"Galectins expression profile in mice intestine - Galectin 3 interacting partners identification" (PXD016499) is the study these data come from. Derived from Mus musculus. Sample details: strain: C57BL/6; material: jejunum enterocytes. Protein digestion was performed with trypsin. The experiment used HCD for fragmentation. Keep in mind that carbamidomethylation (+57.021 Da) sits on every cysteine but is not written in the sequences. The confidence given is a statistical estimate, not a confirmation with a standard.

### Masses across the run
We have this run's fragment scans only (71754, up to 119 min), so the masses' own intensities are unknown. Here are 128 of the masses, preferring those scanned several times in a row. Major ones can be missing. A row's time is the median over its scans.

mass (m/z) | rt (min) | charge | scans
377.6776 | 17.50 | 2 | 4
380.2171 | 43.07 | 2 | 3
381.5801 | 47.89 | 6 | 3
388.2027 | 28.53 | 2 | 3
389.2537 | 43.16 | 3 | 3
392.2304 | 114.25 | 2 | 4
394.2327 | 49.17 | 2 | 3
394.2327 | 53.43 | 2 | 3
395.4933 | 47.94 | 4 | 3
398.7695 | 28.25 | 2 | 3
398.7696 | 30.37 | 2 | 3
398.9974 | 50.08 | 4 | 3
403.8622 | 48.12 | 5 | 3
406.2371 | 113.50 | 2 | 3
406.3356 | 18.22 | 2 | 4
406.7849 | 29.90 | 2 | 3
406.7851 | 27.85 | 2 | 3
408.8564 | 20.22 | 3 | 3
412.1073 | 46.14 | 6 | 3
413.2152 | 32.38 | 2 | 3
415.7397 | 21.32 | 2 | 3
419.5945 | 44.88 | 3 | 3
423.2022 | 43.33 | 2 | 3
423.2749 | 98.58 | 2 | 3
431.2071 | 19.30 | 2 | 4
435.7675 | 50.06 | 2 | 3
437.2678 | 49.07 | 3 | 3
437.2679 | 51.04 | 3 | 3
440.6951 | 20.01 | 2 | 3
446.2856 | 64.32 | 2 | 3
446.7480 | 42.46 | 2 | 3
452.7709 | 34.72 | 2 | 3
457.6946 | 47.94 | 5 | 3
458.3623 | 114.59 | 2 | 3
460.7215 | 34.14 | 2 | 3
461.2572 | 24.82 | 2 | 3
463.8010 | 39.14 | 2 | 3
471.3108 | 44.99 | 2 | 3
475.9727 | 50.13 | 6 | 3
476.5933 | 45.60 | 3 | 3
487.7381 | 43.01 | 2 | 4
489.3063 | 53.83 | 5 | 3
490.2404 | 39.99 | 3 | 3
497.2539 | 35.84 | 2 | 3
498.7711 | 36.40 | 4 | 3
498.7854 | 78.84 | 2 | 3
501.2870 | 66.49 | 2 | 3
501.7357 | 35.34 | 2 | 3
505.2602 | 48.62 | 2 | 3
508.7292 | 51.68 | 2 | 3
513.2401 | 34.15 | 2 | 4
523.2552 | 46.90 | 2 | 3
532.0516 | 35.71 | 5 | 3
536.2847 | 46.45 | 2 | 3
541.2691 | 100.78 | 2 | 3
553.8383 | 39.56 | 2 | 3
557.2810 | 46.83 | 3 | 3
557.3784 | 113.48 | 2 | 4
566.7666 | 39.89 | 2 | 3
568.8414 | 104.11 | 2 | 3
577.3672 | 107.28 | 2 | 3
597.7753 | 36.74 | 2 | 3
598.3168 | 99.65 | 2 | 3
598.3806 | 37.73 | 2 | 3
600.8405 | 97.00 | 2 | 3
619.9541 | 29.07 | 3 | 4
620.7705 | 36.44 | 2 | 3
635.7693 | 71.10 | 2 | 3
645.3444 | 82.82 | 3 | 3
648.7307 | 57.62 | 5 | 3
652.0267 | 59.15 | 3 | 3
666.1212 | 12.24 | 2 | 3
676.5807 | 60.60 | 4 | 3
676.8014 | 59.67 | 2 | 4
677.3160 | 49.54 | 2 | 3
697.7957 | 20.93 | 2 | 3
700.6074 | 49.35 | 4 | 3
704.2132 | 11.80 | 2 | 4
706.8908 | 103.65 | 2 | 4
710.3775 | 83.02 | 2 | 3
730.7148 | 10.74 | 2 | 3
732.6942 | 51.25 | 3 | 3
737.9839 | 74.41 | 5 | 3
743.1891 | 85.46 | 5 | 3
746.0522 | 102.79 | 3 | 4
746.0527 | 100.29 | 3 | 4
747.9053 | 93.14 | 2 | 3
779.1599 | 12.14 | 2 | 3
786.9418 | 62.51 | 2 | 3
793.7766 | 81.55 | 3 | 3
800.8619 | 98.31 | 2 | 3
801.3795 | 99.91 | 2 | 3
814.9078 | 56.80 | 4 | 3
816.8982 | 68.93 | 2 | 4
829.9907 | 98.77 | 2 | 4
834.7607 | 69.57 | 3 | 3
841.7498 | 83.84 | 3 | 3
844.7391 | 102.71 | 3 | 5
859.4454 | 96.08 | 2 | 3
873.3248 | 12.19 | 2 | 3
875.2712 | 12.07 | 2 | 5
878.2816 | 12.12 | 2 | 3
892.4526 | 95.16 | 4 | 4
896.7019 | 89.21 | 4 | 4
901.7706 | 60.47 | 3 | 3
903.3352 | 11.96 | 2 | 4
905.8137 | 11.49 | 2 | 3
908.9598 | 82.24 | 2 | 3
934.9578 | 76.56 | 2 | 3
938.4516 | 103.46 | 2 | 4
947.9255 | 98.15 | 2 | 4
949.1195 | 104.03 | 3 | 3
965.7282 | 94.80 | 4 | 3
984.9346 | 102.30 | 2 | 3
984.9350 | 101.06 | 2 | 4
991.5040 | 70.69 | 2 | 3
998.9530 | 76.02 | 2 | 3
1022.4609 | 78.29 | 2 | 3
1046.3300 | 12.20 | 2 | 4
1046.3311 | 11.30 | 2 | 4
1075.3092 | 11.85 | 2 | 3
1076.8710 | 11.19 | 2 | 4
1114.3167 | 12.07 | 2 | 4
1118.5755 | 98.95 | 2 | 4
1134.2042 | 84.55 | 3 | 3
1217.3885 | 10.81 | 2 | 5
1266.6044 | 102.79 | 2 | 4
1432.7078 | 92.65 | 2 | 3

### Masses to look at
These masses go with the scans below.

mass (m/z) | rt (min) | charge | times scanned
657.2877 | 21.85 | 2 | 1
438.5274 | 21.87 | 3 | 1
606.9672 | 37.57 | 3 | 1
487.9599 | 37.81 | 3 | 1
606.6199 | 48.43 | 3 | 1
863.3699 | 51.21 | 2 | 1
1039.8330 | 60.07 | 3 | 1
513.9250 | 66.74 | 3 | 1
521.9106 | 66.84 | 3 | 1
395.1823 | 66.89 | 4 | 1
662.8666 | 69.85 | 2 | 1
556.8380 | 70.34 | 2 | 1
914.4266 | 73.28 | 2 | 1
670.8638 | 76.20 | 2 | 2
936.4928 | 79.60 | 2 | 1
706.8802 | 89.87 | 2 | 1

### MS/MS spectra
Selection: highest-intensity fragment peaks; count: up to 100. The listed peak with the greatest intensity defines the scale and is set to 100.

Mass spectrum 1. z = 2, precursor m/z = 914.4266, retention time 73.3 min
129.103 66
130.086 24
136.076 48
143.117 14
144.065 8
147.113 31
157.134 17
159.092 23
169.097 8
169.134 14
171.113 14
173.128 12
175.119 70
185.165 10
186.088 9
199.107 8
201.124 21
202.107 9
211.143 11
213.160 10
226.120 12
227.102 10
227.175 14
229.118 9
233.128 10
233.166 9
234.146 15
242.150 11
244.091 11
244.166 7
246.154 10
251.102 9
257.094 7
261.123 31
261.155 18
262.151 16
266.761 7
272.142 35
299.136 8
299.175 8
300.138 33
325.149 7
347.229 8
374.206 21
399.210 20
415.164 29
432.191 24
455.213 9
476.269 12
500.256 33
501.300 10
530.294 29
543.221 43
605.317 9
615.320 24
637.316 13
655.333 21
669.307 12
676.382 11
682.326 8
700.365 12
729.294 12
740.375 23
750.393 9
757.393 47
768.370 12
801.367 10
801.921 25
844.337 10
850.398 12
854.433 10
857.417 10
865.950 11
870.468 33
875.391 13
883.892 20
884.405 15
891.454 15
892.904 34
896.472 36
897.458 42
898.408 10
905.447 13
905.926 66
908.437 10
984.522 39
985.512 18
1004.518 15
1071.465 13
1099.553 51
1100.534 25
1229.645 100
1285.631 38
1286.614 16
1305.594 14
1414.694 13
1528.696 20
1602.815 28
Fragment assignments: 175.119 y1 +R, 262.151 y2 +S, 399.210 y3 +H, 500.256 y4 +T, 700.365 y6 +SL, 757.393 y7 +G, 870.468 y8 +L, 984.522 y9 +N, 1099.553 y10 +D, 1285.631 y11 +W, 1528.696 y13 +DQ, 300.138 b2 +(+26)-IC, 415.164 b3 +D, 543.221 b4 +Q, 729.294 b5 +W, 844.337 b6 +D, 1071.465 b8 +NL, 740.375 y7-NH3, 272.142 a2, 905.926 parent-NH3^2, 159.092 Imm-W
Possible peptides: {"(+26)-ICDQWDNLGSLTHSR": "90%"}

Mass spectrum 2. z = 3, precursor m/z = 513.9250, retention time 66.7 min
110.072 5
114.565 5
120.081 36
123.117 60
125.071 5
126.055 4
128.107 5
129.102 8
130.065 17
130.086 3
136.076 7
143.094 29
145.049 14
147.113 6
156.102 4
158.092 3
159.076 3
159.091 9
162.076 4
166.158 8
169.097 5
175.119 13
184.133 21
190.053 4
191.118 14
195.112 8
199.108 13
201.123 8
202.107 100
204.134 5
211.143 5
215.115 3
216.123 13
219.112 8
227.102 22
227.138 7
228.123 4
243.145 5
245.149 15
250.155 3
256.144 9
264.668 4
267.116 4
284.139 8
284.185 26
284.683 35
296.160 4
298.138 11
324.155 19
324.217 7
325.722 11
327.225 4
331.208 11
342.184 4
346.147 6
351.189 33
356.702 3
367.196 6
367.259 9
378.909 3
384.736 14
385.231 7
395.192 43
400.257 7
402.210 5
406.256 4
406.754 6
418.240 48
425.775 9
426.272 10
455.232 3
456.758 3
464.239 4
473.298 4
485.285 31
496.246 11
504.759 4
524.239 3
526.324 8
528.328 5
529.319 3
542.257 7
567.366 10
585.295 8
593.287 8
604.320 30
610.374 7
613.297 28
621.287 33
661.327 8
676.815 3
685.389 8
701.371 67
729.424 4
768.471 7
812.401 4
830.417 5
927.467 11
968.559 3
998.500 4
Fragment assignments: 175.119 y1 +R, 331.208 y3 +GV, 418.240 y4 +S, 604.320 y5 +W, 701.371 y6 +P, 351.189 y6^2, 830.417 y7 +E, 927.467 y8 +P, 464.239 y8^2, 998.500 y9 +A, 661.327 y12^2 +PPE, 219.112 b2 +FA, 542.257 b5 +PPE, 613.297 b6 +A, 158.092 y1-NH3, 342.184 y6-H2O^2, 812.401 y7-H2O, 455.232 y8-H2O^2, 191.118 a2, 298.138 PEA internal, 324.155 PPE internal, 395.192 APPE internal, 621.287 PPEAPE internal, 120.081 Imm-F, 159.091 Imm-W
Possible peptides: {"FAPPEAPEPWSGVR": "99%"}

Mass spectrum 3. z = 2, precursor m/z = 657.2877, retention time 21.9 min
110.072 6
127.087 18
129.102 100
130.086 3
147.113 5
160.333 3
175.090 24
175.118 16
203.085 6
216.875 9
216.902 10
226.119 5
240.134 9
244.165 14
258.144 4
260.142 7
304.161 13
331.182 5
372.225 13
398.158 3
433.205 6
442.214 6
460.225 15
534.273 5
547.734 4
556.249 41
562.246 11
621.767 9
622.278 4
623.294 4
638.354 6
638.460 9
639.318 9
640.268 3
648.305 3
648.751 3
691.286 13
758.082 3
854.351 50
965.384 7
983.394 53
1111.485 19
Fragment assignments: 175.118 y1 +R, 304.161 y2 +E, 433.205 y3 +E, 562.246 y4 +E, 691.286 y5 +E, 854.351 y6 +Y, 983.394 y7 +E, 1111.485 y8 +K, 556.249 y8^2, 621.767 y9^2 +M, 203.085 b2 +AM, 331.182 b3 +K, 460.225 b4 +E, 623.294 b5 +Y, 965.384 y7-H2O, 547.734 y8-NH3^2, 442.214 b4-H2O, 175.090 a2, 240.134 KE-H2O internal, 258.144 KE internal, 260.142 MK internal
Possible peptides: {"AMKEYEEEER": "99%"}

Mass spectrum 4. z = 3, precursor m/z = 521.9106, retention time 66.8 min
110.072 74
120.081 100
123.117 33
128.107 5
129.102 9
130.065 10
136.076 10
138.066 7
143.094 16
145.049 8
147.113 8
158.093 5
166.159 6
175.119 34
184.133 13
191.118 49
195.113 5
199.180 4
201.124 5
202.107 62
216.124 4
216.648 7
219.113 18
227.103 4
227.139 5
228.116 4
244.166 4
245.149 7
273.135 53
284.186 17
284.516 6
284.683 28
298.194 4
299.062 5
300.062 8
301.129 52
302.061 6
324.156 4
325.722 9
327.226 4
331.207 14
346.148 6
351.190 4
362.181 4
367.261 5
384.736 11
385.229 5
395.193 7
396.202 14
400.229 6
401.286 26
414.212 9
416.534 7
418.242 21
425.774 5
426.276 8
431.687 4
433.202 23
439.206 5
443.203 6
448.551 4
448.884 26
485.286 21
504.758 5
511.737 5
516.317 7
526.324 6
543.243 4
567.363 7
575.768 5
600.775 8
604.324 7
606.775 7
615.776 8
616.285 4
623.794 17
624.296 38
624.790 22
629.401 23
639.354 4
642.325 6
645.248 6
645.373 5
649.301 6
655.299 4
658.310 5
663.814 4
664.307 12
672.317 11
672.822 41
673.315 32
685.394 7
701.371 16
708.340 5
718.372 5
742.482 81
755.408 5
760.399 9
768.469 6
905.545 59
Relative to scan 2, this peptide measures about 23.96 Da heavier. The peaks in common include that scan's b2, y1, y3, y4, y5, y6 and y6^2. Shifted by that mass, divided by the ion's charge: scan 2's y12^2 to 673.315.
Fragment assignments: 175.119 y1 +R, 331.207 y3 +GV, 418.242 y4 +S, 604.324 y5 +W, 701.371 y6 +P, 351.190 y6^2, 511.737 y9^2 +APE(al), 624.790 y11^2 +PE, 673.315 y12^2 +P, 219.113 b2 +FA, 158.093 y1-NH3, 400.229 y4-H2O, 615.776 y11-H2O^2, 664.307 y12-H2O^2, 191.118 a2, 324.156 PPE internal, 395.193 APPE internal, 645.248 PPEAPE(al) internal, 120.081 Imm-F
Possible peptides: {"FAPPEAPEPWSGVR, carrying an aluminium ion in place of three protons (+23.958 Da) at an undetermined site": "90%"}

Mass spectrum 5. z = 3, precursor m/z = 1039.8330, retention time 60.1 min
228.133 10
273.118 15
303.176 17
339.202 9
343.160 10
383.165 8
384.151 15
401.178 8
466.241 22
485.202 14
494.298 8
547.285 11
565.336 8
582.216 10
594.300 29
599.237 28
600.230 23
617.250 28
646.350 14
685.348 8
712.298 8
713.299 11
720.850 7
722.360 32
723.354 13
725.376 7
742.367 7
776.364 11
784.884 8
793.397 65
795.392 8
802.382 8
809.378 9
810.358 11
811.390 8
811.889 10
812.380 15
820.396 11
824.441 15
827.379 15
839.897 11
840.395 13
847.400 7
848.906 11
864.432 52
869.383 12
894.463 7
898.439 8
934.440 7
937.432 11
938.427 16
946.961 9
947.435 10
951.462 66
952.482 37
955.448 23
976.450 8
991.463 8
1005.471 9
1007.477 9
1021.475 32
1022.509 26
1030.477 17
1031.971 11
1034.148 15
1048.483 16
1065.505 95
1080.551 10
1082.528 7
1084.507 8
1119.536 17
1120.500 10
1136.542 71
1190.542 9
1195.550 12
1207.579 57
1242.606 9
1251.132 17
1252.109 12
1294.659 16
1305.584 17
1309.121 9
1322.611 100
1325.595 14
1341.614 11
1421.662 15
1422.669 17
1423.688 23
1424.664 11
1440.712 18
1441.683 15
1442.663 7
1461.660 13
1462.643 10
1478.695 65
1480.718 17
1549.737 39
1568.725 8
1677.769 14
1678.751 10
Fragment assignments: 303.176 y2 +QR, 466.241 y3 +Y, 594.300 y4 +Q, 722.360 y5 +Q, 793.397 y6 +A, 864.432 y7 +A, 951.462 y8 +S, 1065.505 y9 +N, 1136.542 y10 +A, 1207.579 y11 +A, 1322.611 y12 +D, 1421.662 y13 +V, 1478.695 y14 +G, 1549.737 y15 +A, 1677.769 y16 +Q, 1251.132 y23^2, 273.118 b3 +QSG, 401.178 b4 +Q, 617.250 b6 +TD, 827.379 b8 +PL, 955.448 b9 +Q, 1341.614 b12 +KEE, 1440.712 b13 +V, 720.850 b13^2, 1568.725 b14 +Q, 784.884 b14^2, 820.396 b15^2 +A, 848.906 b16^2 +G, 898.439 b17^2 +V, 991.463 b19^2 +DA, 776.364 y6-NH3, 847.400 y7-NH3, 934.440 y8-NH3, 1048.483 y9-NH3, 1119.536 y10-NH3, 1190.542 y11-NH3, 1305.584 y12-NH3, 1461.660 y14-NH3, 1242.606 y23-NH3^2, 383.165 b4-H2O, 384.151 b4-NH3, 485.202 b5-NH3, 599.237 b6-H2O, 600.230 b6-NH3, 809.378 b8-H2O, 810.358 b8-NH3, 937.432 b9-H2O, 938.427 b9-NH3, 1195.550 b11-NH3, 1422.669 b13-H2O, 1423.688 b13-NH3, 811.390 b15-H2O^2, 811.889 b15-NH3^2, 839.897 b16-H2O^2, 840.395 b16-NH3^2, 946.961 b18-H2O^2, 947.435 b18-NH3^2, 1034.148 parent-NH3^3, 228.133 VQ internal, 339.202 PLQ internal, 343.160 AGVD internal
Possible peptides: {"QSGQTDPLQKEEVQAGVDAANSAAQQYQR": "99%"}

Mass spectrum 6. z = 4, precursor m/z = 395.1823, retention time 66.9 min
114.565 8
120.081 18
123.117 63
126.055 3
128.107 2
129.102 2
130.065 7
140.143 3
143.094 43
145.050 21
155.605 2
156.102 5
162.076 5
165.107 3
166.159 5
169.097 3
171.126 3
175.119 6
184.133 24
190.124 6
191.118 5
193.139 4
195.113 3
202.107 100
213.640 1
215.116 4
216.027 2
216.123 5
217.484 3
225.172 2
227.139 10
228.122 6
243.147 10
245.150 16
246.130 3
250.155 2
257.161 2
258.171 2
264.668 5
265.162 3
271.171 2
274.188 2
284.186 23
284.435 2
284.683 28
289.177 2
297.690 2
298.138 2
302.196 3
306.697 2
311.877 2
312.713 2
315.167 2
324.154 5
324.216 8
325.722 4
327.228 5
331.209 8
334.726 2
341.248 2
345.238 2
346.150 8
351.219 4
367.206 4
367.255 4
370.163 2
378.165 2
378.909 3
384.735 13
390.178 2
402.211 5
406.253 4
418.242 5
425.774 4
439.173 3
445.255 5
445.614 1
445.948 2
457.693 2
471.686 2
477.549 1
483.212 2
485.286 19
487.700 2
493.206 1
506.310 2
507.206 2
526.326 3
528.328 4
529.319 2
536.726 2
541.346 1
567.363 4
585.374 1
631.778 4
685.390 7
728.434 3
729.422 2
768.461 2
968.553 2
Fragment assignments: 175.119 y1 +R, 274.188 y2 +V, 331.209 y3 +G, 418.242 y4 +S, 483.212 y8^2, 631.778 y11^2 +PEA, 257.161 y2-NH3, 191.118 a2, 120.081 Imm-F
Possible peptides: {"FAPPEAPEPWSGVR, carrying a calcium ion in place of two protons (+37.947 Da) at an undetermined site": "40%"}

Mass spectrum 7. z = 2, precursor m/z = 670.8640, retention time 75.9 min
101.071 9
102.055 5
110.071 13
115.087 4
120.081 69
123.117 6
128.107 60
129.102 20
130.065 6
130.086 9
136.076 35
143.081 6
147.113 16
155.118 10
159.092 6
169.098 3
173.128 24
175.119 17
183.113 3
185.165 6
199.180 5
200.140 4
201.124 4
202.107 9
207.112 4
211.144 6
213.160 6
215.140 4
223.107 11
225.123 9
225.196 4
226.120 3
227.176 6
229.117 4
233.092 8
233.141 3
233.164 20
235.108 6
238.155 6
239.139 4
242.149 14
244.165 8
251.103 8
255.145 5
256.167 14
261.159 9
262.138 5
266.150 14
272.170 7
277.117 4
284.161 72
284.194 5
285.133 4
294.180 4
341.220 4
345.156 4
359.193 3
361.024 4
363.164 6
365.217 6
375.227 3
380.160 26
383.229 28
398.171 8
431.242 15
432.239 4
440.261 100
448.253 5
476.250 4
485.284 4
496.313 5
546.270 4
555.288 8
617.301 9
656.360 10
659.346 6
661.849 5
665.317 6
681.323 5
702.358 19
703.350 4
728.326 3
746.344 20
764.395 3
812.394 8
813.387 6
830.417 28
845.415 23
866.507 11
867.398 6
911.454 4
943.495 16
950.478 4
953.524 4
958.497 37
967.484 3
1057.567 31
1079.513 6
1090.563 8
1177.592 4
Fragment assignments: 147.113 y1 +K, 294.180 y2 +F, 431.242 y3 +H, 546.270 y4 +D, 617.301 y5 +A, 746.344 y6 +E, 845.415 y7 +V, 958.497 y8 +L, 1057.567 y9 +V, 284.161 b2 +(ac)-IQ, 383.229 b3 +V, 496.313 b4 +L, 129.102 y1-H2O, 130.086 y1-NH3, 266.150 b2-H2O, 365.217 b3-H2O, 1177.592 b10-NH3, 128.107 a1, 256.167 a2, 185.165 VL-CO internal, 201.124 VE-CO internal, 213.160 VL internal, 229.117 VE internal, 285.133 HF internal, 341.220 QVL internal, 101.071 Imm-Q, 102.055 Imm-E, 110.071 Imm-H, 120.081 Imm-F
Possible peptides: {"(ac)-IQVLVEADHFK": "85%"}

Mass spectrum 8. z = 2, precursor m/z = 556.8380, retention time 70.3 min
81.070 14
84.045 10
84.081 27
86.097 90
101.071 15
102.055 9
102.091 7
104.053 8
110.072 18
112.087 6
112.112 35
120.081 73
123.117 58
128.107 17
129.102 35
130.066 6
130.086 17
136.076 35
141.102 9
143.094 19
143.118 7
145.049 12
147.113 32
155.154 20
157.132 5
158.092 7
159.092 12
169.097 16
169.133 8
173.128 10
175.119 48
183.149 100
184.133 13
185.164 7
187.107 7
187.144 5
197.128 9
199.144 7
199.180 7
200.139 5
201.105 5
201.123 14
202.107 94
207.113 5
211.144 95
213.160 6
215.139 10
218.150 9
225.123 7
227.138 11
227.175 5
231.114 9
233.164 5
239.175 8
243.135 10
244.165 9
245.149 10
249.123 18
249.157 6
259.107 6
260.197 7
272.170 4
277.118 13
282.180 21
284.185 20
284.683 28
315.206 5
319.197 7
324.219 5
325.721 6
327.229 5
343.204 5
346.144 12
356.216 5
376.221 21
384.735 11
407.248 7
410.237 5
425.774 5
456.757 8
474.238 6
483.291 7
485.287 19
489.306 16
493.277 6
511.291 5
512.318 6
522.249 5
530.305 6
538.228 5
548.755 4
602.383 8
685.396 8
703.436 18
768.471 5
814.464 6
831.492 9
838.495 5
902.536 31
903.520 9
Fragment assignments: 147.113 y1 +K, 218.150 y2 +A, 319.197 y3 +T, 376.221 y4 +G, 489.306 y5 +L, 602.383 y6 +L, 703.436 y7 +T, 831.492 y8 +Q, 902.536 y9 +A, 211.144 b2 +(+26)-IA, 282.180 b3 +A, 410.237 b4 +Q, 511.291 b5 +T, 129.102 y1-H2O, 130.086 y1-NH3, 200.139 y2-H2O, 201.123 y2-NH3, 814.464 y8-NH3, 407.248 y8-H2O^2, 493.277 b5-H2O, 112.112 a1, 183.149 a2, 483.291 a5, 84.045 Imm-Q-NH3, 84.081 Imm-K-NH3, 86.097 Imm-L/I, 101.071 Imm-Q
Possible peptides: {"(+26)-IAAQTLLGTAK": "90%"}

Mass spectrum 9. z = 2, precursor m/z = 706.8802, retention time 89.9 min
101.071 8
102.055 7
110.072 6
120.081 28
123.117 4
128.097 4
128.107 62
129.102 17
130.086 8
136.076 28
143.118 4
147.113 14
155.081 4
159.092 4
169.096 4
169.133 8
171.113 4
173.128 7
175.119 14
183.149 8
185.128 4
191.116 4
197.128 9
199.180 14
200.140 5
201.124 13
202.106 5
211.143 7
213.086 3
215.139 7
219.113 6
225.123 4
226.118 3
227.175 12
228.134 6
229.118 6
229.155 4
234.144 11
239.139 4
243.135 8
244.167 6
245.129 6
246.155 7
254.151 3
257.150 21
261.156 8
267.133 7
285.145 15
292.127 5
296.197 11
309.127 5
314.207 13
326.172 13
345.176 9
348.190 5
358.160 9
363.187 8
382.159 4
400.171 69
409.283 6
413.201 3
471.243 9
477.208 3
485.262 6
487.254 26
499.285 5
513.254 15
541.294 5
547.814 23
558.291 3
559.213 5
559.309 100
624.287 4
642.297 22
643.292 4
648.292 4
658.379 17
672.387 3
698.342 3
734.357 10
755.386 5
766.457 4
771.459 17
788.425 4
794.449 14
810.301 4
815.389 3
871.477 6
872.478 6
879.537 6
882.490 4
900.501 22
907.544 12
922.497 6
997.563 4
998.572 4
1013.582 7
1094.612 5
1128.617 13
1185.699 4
Fragment assignments: 147.113 y1 +K, 234.144 y2 +S, 363.187 y3 +E, 559.309 y5 +PV, 658.379 y6 +V, 771.459 y7 +L, 900.501 y8 +E, 1013.582 y9 +L, 1128.617 y10 +D, 285.145 b2 +(ac)-IE, 400.171 b3 +D, 513.254 b4 +L, 642.297 b5 +E, 755.386 b6 +L, 129.102 y1-H2O, 130.086 y1-NH3, 345.176 y3-H2O, 541.294 y5-H2O, 882.490 y8-H2O, 267.133 b2-H2O, 382.159 b3-H2O, 624.287 b5-H2O, 128.107 a1, 257.150 a2, 485.262 a4, 169.133 VP-CO internal, 197.128 VP internal, 201.124 DL-CO internal, 215.139 LE-CO internal, 225.123 LE-H2O internal, 229.118 DL internal, 243.135 LE internal, 296.197 VPV internal, 326.172 PVE internal, 358.160 EDL internal, 409.283 LVPV internal, 413.201 PVES internal, 471.243 DLEL internal, 102.055 Imm-E
Possible peptides: {"(ac)-IEDLELVPVESK": "85%"}

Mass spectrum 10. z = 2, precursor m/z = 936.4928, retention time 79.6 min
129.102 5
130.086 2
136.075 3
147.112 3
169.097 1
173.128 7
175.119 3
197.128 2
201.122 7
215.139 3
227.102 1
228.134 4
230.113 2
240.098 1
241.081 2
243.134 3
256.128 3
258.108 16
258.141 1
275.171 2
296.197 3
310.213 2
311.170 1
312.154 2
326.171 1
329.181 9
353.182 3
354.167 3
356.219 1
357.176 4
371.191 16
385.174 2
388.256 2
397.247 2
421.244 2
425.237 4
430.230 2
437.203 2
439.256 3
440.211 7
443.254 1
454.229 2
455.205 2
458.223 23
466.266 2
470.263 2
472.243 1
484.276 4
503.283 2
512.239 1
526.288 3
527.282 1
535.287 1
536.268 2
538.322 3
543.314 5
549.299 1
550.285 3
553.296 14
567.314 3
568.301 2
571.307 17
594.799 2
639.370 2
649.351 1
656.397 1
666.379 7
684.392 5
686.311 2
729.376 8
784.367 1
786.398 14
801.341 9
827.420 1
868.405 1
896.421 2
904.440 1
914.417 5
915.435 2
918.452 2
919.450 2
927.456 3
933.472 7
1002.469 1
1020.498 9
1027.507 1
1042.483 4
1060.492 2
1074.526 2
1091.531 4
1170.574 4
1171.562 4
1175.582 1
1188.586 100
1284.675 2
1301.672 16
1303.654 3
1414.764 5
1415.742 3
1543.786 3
Fragment assignments: 147.112 y1 +K, 275.171 y2 +Q, 388.256 y3 +L, 503.283 y4 +D, 729.376 y6 +PE, 786.398 y7 +G, 933.472 y8 +F, 1020.498 y9 +S, 1091.531 y10 +A, 1188.586 y11 +P, 594.799 y11^2, 1301.672 y12 +L, 1414.764 y13 +L, 1543.786 y14 +E, 201.122 b2 +TV, 329.181 b3 +Q, 458.223 b4 +E, 571.307 b5 +L, 684.392 b6 +L, 129.102 y1-H2O, 130.086 y1-NH3, 1170.574 y11-H2O, 1171.562 y11-NH3, 827.420 y15-H2O^2, 311.170 b3-H2O, 312.154 b3-NH3, 440.211 b4-H2O, 553.296 b5-H2O, 666.379 b6-H2O, 173.128 a2, 430.230 a4, 543.314 a5, 656.397 a6, 169.097 PA internal, 215.139 EL-CO internal, 227.102 PE internal, 228.134 VQ internal, 230.113 QE-CO internal, 240.098 QE-H2O internal, 243.134 EL internal, 256.128 PAS internal, 258.108 QE internal, 353.182 QEL-H2O internal, 356.219 ELL internal, 357.176 VQE internal, 371.191 QEL internal, 470.263 VQEL internal, 484.276 QELL internal
Possible peptides: {"TVQELLPASFGPEDLQK": "99%"}

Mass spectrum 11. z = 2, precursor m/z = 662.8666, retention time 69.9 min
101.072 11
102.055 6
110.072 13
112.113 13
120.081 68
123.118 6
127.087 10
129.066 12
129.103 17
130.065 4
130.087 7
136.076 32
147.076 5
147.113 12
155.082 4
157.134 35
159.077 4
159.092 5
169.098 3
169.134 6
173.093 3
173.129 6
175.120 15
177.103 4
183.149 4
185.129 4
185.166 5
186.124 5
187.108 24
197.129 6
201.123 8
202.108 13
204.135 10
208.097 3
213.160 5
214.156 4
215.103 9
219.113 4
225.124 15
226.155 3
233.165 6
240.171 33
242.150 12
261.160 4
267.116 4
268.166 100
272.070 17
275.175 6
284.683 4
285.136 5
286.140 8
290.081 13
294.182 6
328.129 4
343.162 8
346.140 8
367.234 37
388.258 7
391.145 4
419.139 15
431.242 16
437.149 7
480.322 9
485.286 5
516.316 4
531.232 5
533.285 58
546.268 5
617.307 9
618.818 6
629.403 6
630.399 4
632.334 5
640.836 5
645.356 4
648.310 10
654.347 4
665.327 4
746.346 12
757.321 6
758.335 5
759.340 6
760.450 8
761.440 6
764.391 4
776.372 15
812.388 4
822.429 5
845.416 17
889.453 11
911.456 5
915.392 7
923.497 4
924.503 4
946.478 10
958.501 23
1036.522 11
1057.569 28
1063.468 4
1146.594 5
Relative to scan 7, this peptide measures about 15.99 Da lighter. Recurring here: scan 7's y2, y3, y4, y5, y6, y7, y8 and y9. Shifted by that mass: that scan's b2 to 268.166, b3 to 367.234, b4 to 480.322.
Fragment assignments: 147.113 y1 +K, 294.182 y2 +F, 431.242 y3 +H, 546.268 y4 +D, 617.307 y5 +A, 746.346 y6 +E, 845.416 y7 +V, 958.501 y8 +L, 1057.569 y9 +V, 268.166 b2 +(+26)-IQ, 367.234 b3 +V, 480.322 b4 +L, 129.103 y1-H2O, 130.087 y1-NH3, 112.113 a1, 240.171 a2, 101.072 Imm-Q, 102.055 Imm-E, 110.072 Imm-H, 120.081 Imm-F
Possible peptides: {"(+26)-IQVLVEADHFK": "90%"}

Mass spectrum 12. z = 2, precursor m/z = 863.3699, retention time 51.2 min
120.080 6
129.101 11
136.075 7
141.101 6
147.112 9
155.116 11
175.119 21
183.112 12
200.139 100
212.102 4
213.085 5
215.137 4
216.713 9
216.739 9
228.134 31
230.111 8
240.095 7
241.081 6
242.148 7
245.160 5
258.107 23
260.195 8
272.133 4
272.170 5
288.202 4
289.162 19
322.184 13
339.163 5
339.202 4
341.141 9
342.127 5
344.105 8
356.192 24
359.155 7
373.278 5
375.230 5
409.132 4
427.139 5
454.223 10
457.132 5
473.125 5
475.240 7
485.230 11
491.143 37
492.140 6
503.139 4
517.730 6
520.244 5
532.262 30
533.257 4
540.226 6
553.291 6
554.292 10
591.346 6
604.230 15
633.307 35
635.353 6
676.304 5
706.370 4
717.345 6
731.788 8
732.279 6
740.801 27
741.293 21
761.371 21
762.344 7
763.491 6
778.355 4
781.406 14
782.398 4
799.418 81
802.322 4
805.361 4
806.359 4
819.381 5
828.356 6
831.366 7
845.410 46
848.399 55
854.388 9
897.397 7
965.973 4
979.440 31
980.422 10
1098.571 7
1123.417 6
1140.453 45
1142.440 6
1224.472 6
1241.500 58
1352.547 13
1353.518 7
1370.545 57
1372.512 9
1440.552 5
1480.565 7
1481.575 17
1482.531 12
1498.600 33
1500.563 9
Fragment assignments: -
Possible peptides: none found

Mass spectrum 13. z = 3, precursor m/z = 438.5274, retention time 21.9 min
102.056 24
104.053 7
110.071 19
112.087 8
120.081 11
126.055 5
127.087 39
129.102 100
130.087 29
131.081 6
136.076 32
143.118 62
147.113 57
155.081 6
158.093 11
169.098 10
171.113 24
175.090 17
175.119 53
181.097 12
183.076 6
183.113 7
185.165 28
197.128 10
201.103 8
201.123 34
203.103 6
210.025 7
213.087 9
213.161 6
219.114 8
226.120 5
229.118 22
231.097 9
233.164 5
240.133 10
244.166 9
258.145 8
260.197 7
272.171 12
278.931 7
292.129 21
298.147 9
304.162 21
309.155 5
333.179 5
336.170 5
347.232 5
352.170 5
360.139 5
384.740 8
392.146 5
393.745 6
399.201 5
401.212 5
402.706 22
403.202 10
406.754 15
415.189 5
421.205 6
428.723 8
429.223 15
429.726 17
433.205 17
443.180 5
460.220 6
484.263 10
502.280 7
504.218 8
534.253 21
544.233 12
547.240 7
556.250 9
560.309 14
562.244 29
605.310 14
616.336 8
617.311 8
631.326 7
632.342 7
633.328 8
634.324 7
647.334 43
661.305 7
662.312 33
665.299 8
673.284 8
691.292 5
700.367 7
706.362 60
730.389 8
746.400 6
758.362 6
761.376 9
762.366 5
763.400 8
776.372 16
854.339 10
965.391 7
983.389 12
Same neutral mass as scan 3, in a different charge state and at about the same time. Recurring here: scan 3's y1, y2, y3, y4, y5, y6, y7 and y8^2.
Fragment assignments: 175.119 y1 +R, 304.162 y2 +E, 433.205 y3 +E, 562.244 y4 +E, 691.292 y5 +E, 854.339 y6 +Y, 983.389 y7 +E, 556.250 y8^2 +K, 460.220 b4, 158.093 y1-NH3, 415.189 y3-H2O, 544.233 y4-H2O, 673.284 y5-H2O, 965.391 y7-H2O, 547.240 y8-H2O^2, 175.090 a2, 102.056 Imm-E, 104.053 Imm-M, 112.087 Imm-R-NH3, 136.076 Imm-Y
Possible peptides: {"AMKEYEEEER": "99%"}

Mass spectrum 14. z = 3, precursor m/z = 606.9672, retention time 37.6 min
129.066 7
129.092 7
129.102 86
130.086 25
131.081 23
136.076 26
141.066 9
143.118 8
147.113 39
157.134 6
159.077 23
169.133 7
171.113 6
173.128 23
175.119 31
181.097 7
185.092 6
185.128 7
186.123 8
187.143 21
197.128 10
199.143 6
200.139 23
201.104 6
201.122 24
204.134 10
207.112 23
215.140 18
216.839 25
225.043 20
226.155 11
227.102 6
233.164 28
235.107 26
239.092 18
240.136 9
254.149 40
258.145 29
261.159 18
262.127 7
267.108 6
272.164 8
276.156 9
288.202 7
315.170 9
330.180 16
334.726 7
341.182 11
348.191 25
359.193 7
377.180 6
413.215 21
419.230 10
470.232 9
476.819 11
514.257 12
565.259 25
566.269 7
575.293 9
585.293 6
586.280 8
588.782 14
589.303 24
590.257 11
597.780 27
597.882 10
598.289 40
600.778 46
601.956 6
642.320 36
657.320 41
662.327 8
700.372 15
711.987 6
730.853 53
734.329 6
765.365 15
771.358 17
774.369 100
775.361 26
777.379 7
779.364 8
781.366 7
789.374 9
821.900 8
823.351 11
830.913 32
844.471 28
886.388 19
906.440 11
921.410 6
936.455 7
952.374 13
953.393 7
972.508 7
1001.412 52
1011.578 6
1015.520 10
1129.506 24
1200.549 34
Fragment assignments: 147.113 y1 +K, 276.156 y2 +E, 413.215 y3 +H, 207.112 y3^2, 514.257 y4 +T, 585.293 y5 +A, 642.320 y6 +G, 771.358 y7 +E, 886.388 y8 +D, 1001.412 y9 +D, 1129.506 y10 +K, 565.259 y10^2, 1200.549 y11 +A, 600.778 y11^2, 657.320 y12^2 +I, 730.853 y13^2 +F, 774.369 y14^2 +S, 830.913 y15^2 +L, 159.077 b2 +GT, 272.164 b3 +L, 359.193 b4 +S, 129.102 y1-H2O, 130.086 y1-NH3, 258.145 y2-H2O, 377.180 y7-H2O^2, 765.365 y14-H2O^2, 821.900 y15-H2O^2, 141.066 b2-H2O, 254.149 b3-H2O, 341.182 b4-H2O, 131.081 a2, 129.066 GA internal, 157.134 IA-CO internal, 173.128 LS-CO internal, 185.128 IA internal, 187.143 TL-CO internal, 197.128 TL-H2O internal, 200.139 AK internal, 201.122 LS internal, 215.140 TL internal, 233.164 FI-CO internal, 235.107 SF internal, 261.159 FI internal, 267.108 HE internal, 330.180 LSF-H2O internal, 348.191 LSF internal, 419.230 SFIA internal
Possible peptides: {"GTLSFIAKDDEGATHEK": "99%"}

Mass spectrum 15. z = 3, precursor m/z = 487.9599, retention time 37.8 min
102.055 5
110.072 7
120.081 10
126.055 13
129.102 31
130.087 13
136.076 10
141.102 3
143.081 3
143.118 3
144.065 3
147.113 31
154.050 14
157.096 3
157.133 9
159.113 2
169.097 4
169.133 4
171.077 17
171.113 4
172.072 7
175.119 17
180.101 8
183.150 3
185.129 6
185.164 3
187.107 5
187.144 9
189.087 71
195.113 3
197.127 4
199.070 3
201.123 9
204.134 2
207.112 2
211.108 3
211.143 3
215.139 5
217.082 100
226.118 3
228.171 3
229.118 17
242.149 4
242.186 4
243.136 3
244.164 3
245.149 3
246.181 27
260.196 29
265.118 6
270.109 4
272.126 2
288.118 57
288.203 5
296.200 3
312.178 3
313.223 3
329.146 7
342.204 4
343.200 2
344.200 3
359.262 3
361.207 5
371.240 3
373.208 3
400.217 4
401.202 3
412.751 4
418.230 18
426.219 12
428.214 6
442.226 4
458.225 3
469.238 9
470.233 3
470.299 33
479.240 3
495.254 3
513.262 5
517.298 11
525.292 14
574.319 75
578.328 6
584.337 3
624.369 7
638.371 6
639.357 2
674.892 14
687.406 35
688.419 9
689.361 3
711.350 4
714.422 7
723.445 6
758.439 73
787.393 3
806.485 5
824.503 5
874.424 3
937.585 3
Fragment assignments: 175.119 y1 +R, 312.178 y2 +H, 426.219 y3 +N, 525.292 y4 +V, 638.371 y5 +L, 624.369 y11^2, 674.892 y12^2 +T, 215.139 b2 +LT, 723.445 b7, 824.503 b8 +T, 412.751 b8^2, 937.585 b9 +L, 361.207 y6-H2O^2, 197.127 b2-H2O, 806.485 b8-H2O, 187.144 a2, 110.072 Imm-H
Possible peptides: {"LTIRPAATLVNHR": "90%"}
Probable second peptide in the scan: SEALGVGDVK [z=2] - 147.113 y1, 217.082 b2, 246.181 y2, 288.118 b3, 401.202 b4, 418.230 y4, 458.225 b5, 517.298 y5, 574.319 y6, 687.406 y7, 758.439 y8

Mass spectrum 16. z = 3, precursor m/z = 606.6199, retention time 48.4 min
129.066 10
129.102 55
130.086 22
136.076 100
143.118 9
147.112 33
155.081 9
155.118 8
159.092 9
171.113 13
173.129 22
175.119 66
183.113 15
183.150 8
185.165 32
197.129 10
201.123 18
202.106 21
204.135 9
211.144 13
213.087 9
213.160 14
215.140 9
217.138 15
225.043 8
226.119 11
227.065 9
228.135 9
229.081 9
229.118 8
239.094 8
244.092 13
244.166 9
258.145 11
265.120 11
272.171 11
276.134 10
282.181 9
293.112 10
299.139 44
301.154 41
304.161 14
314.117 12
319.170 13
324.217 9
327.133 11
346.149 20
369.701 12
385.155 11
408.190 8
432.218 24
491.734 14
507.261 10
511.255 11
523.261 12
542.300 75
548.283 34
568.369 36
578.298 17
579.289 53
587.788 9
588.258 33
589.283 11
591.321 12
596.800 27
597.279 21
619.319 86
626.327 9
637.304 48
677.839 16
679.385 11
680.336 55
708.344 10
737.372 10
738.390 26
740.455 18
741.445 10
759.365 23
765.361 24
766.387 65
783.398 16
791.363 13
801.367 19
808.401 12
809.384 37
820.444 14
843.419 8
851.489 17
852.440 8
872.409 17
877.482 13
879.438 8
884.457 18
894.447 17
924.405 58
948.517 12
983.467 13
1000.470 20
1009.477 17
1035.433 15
Fragment assignments: 175.119 y1 +R, 304.161 y2 +E, 432.218 y3 +Q, 579.289 y4 +F, 680.336 y5 +T, 809.384 y6 +E, 924.405 y7 +D, 548.283 b4, 619.319 b5 +A, 766.387 b6 +F, 894.447 b7 +Q, 1009.477 b8 +D, 791.363 y6-H2O, 1035.433 y8-NH3, 301.154 b5-H2O^2, 591.321 a5, 738.390 a6, 136.076 Imm-Y
Possible peptides: {"VRYEAFQDETFQER": "99%"}

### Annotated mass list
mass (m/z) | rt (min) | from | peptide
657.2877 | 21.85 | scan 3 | AMKEYEEEER
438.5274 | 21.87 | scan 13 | AMKEYEEEER
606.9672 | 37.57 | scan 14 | GTLSFIAKDDEGATHEK
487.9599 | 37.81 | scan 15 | LTIRPAATLVNHR
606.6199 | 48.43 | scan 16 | VRYEAFQDETFQER
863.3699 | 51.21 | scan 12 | unlabelled
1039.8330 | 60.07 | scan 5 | QSGQTDPLQKEEVQAGVDAANSAAQQYQR
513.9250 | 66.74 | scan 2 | FAPPEAPEPWSGVR
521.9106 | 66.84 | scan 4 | FAPPEAPEPWSGVR with an aluminium ion in place of three protons (+23.958 Da); the site is not settled
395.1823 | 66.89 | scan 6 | FAPPEAPEPWSGVR plus a calcium ion in place of two protons (+37.947 Da), site not determined (only a guess)
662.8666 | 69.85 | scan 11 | (+26)-IQVLVEADHFK
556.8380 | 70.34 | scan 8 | (+26)-IAAQTLLGTAK
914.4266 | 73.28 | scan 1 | (+26)-ICDQWDNLGSLTHSR
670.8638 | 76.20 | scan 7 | (ac)-IQVLVEADHFK
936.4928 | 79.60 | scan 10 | TVQELLPASFGPEDLQK
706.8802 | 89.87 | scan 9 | (ac)-IEDLELVPVESK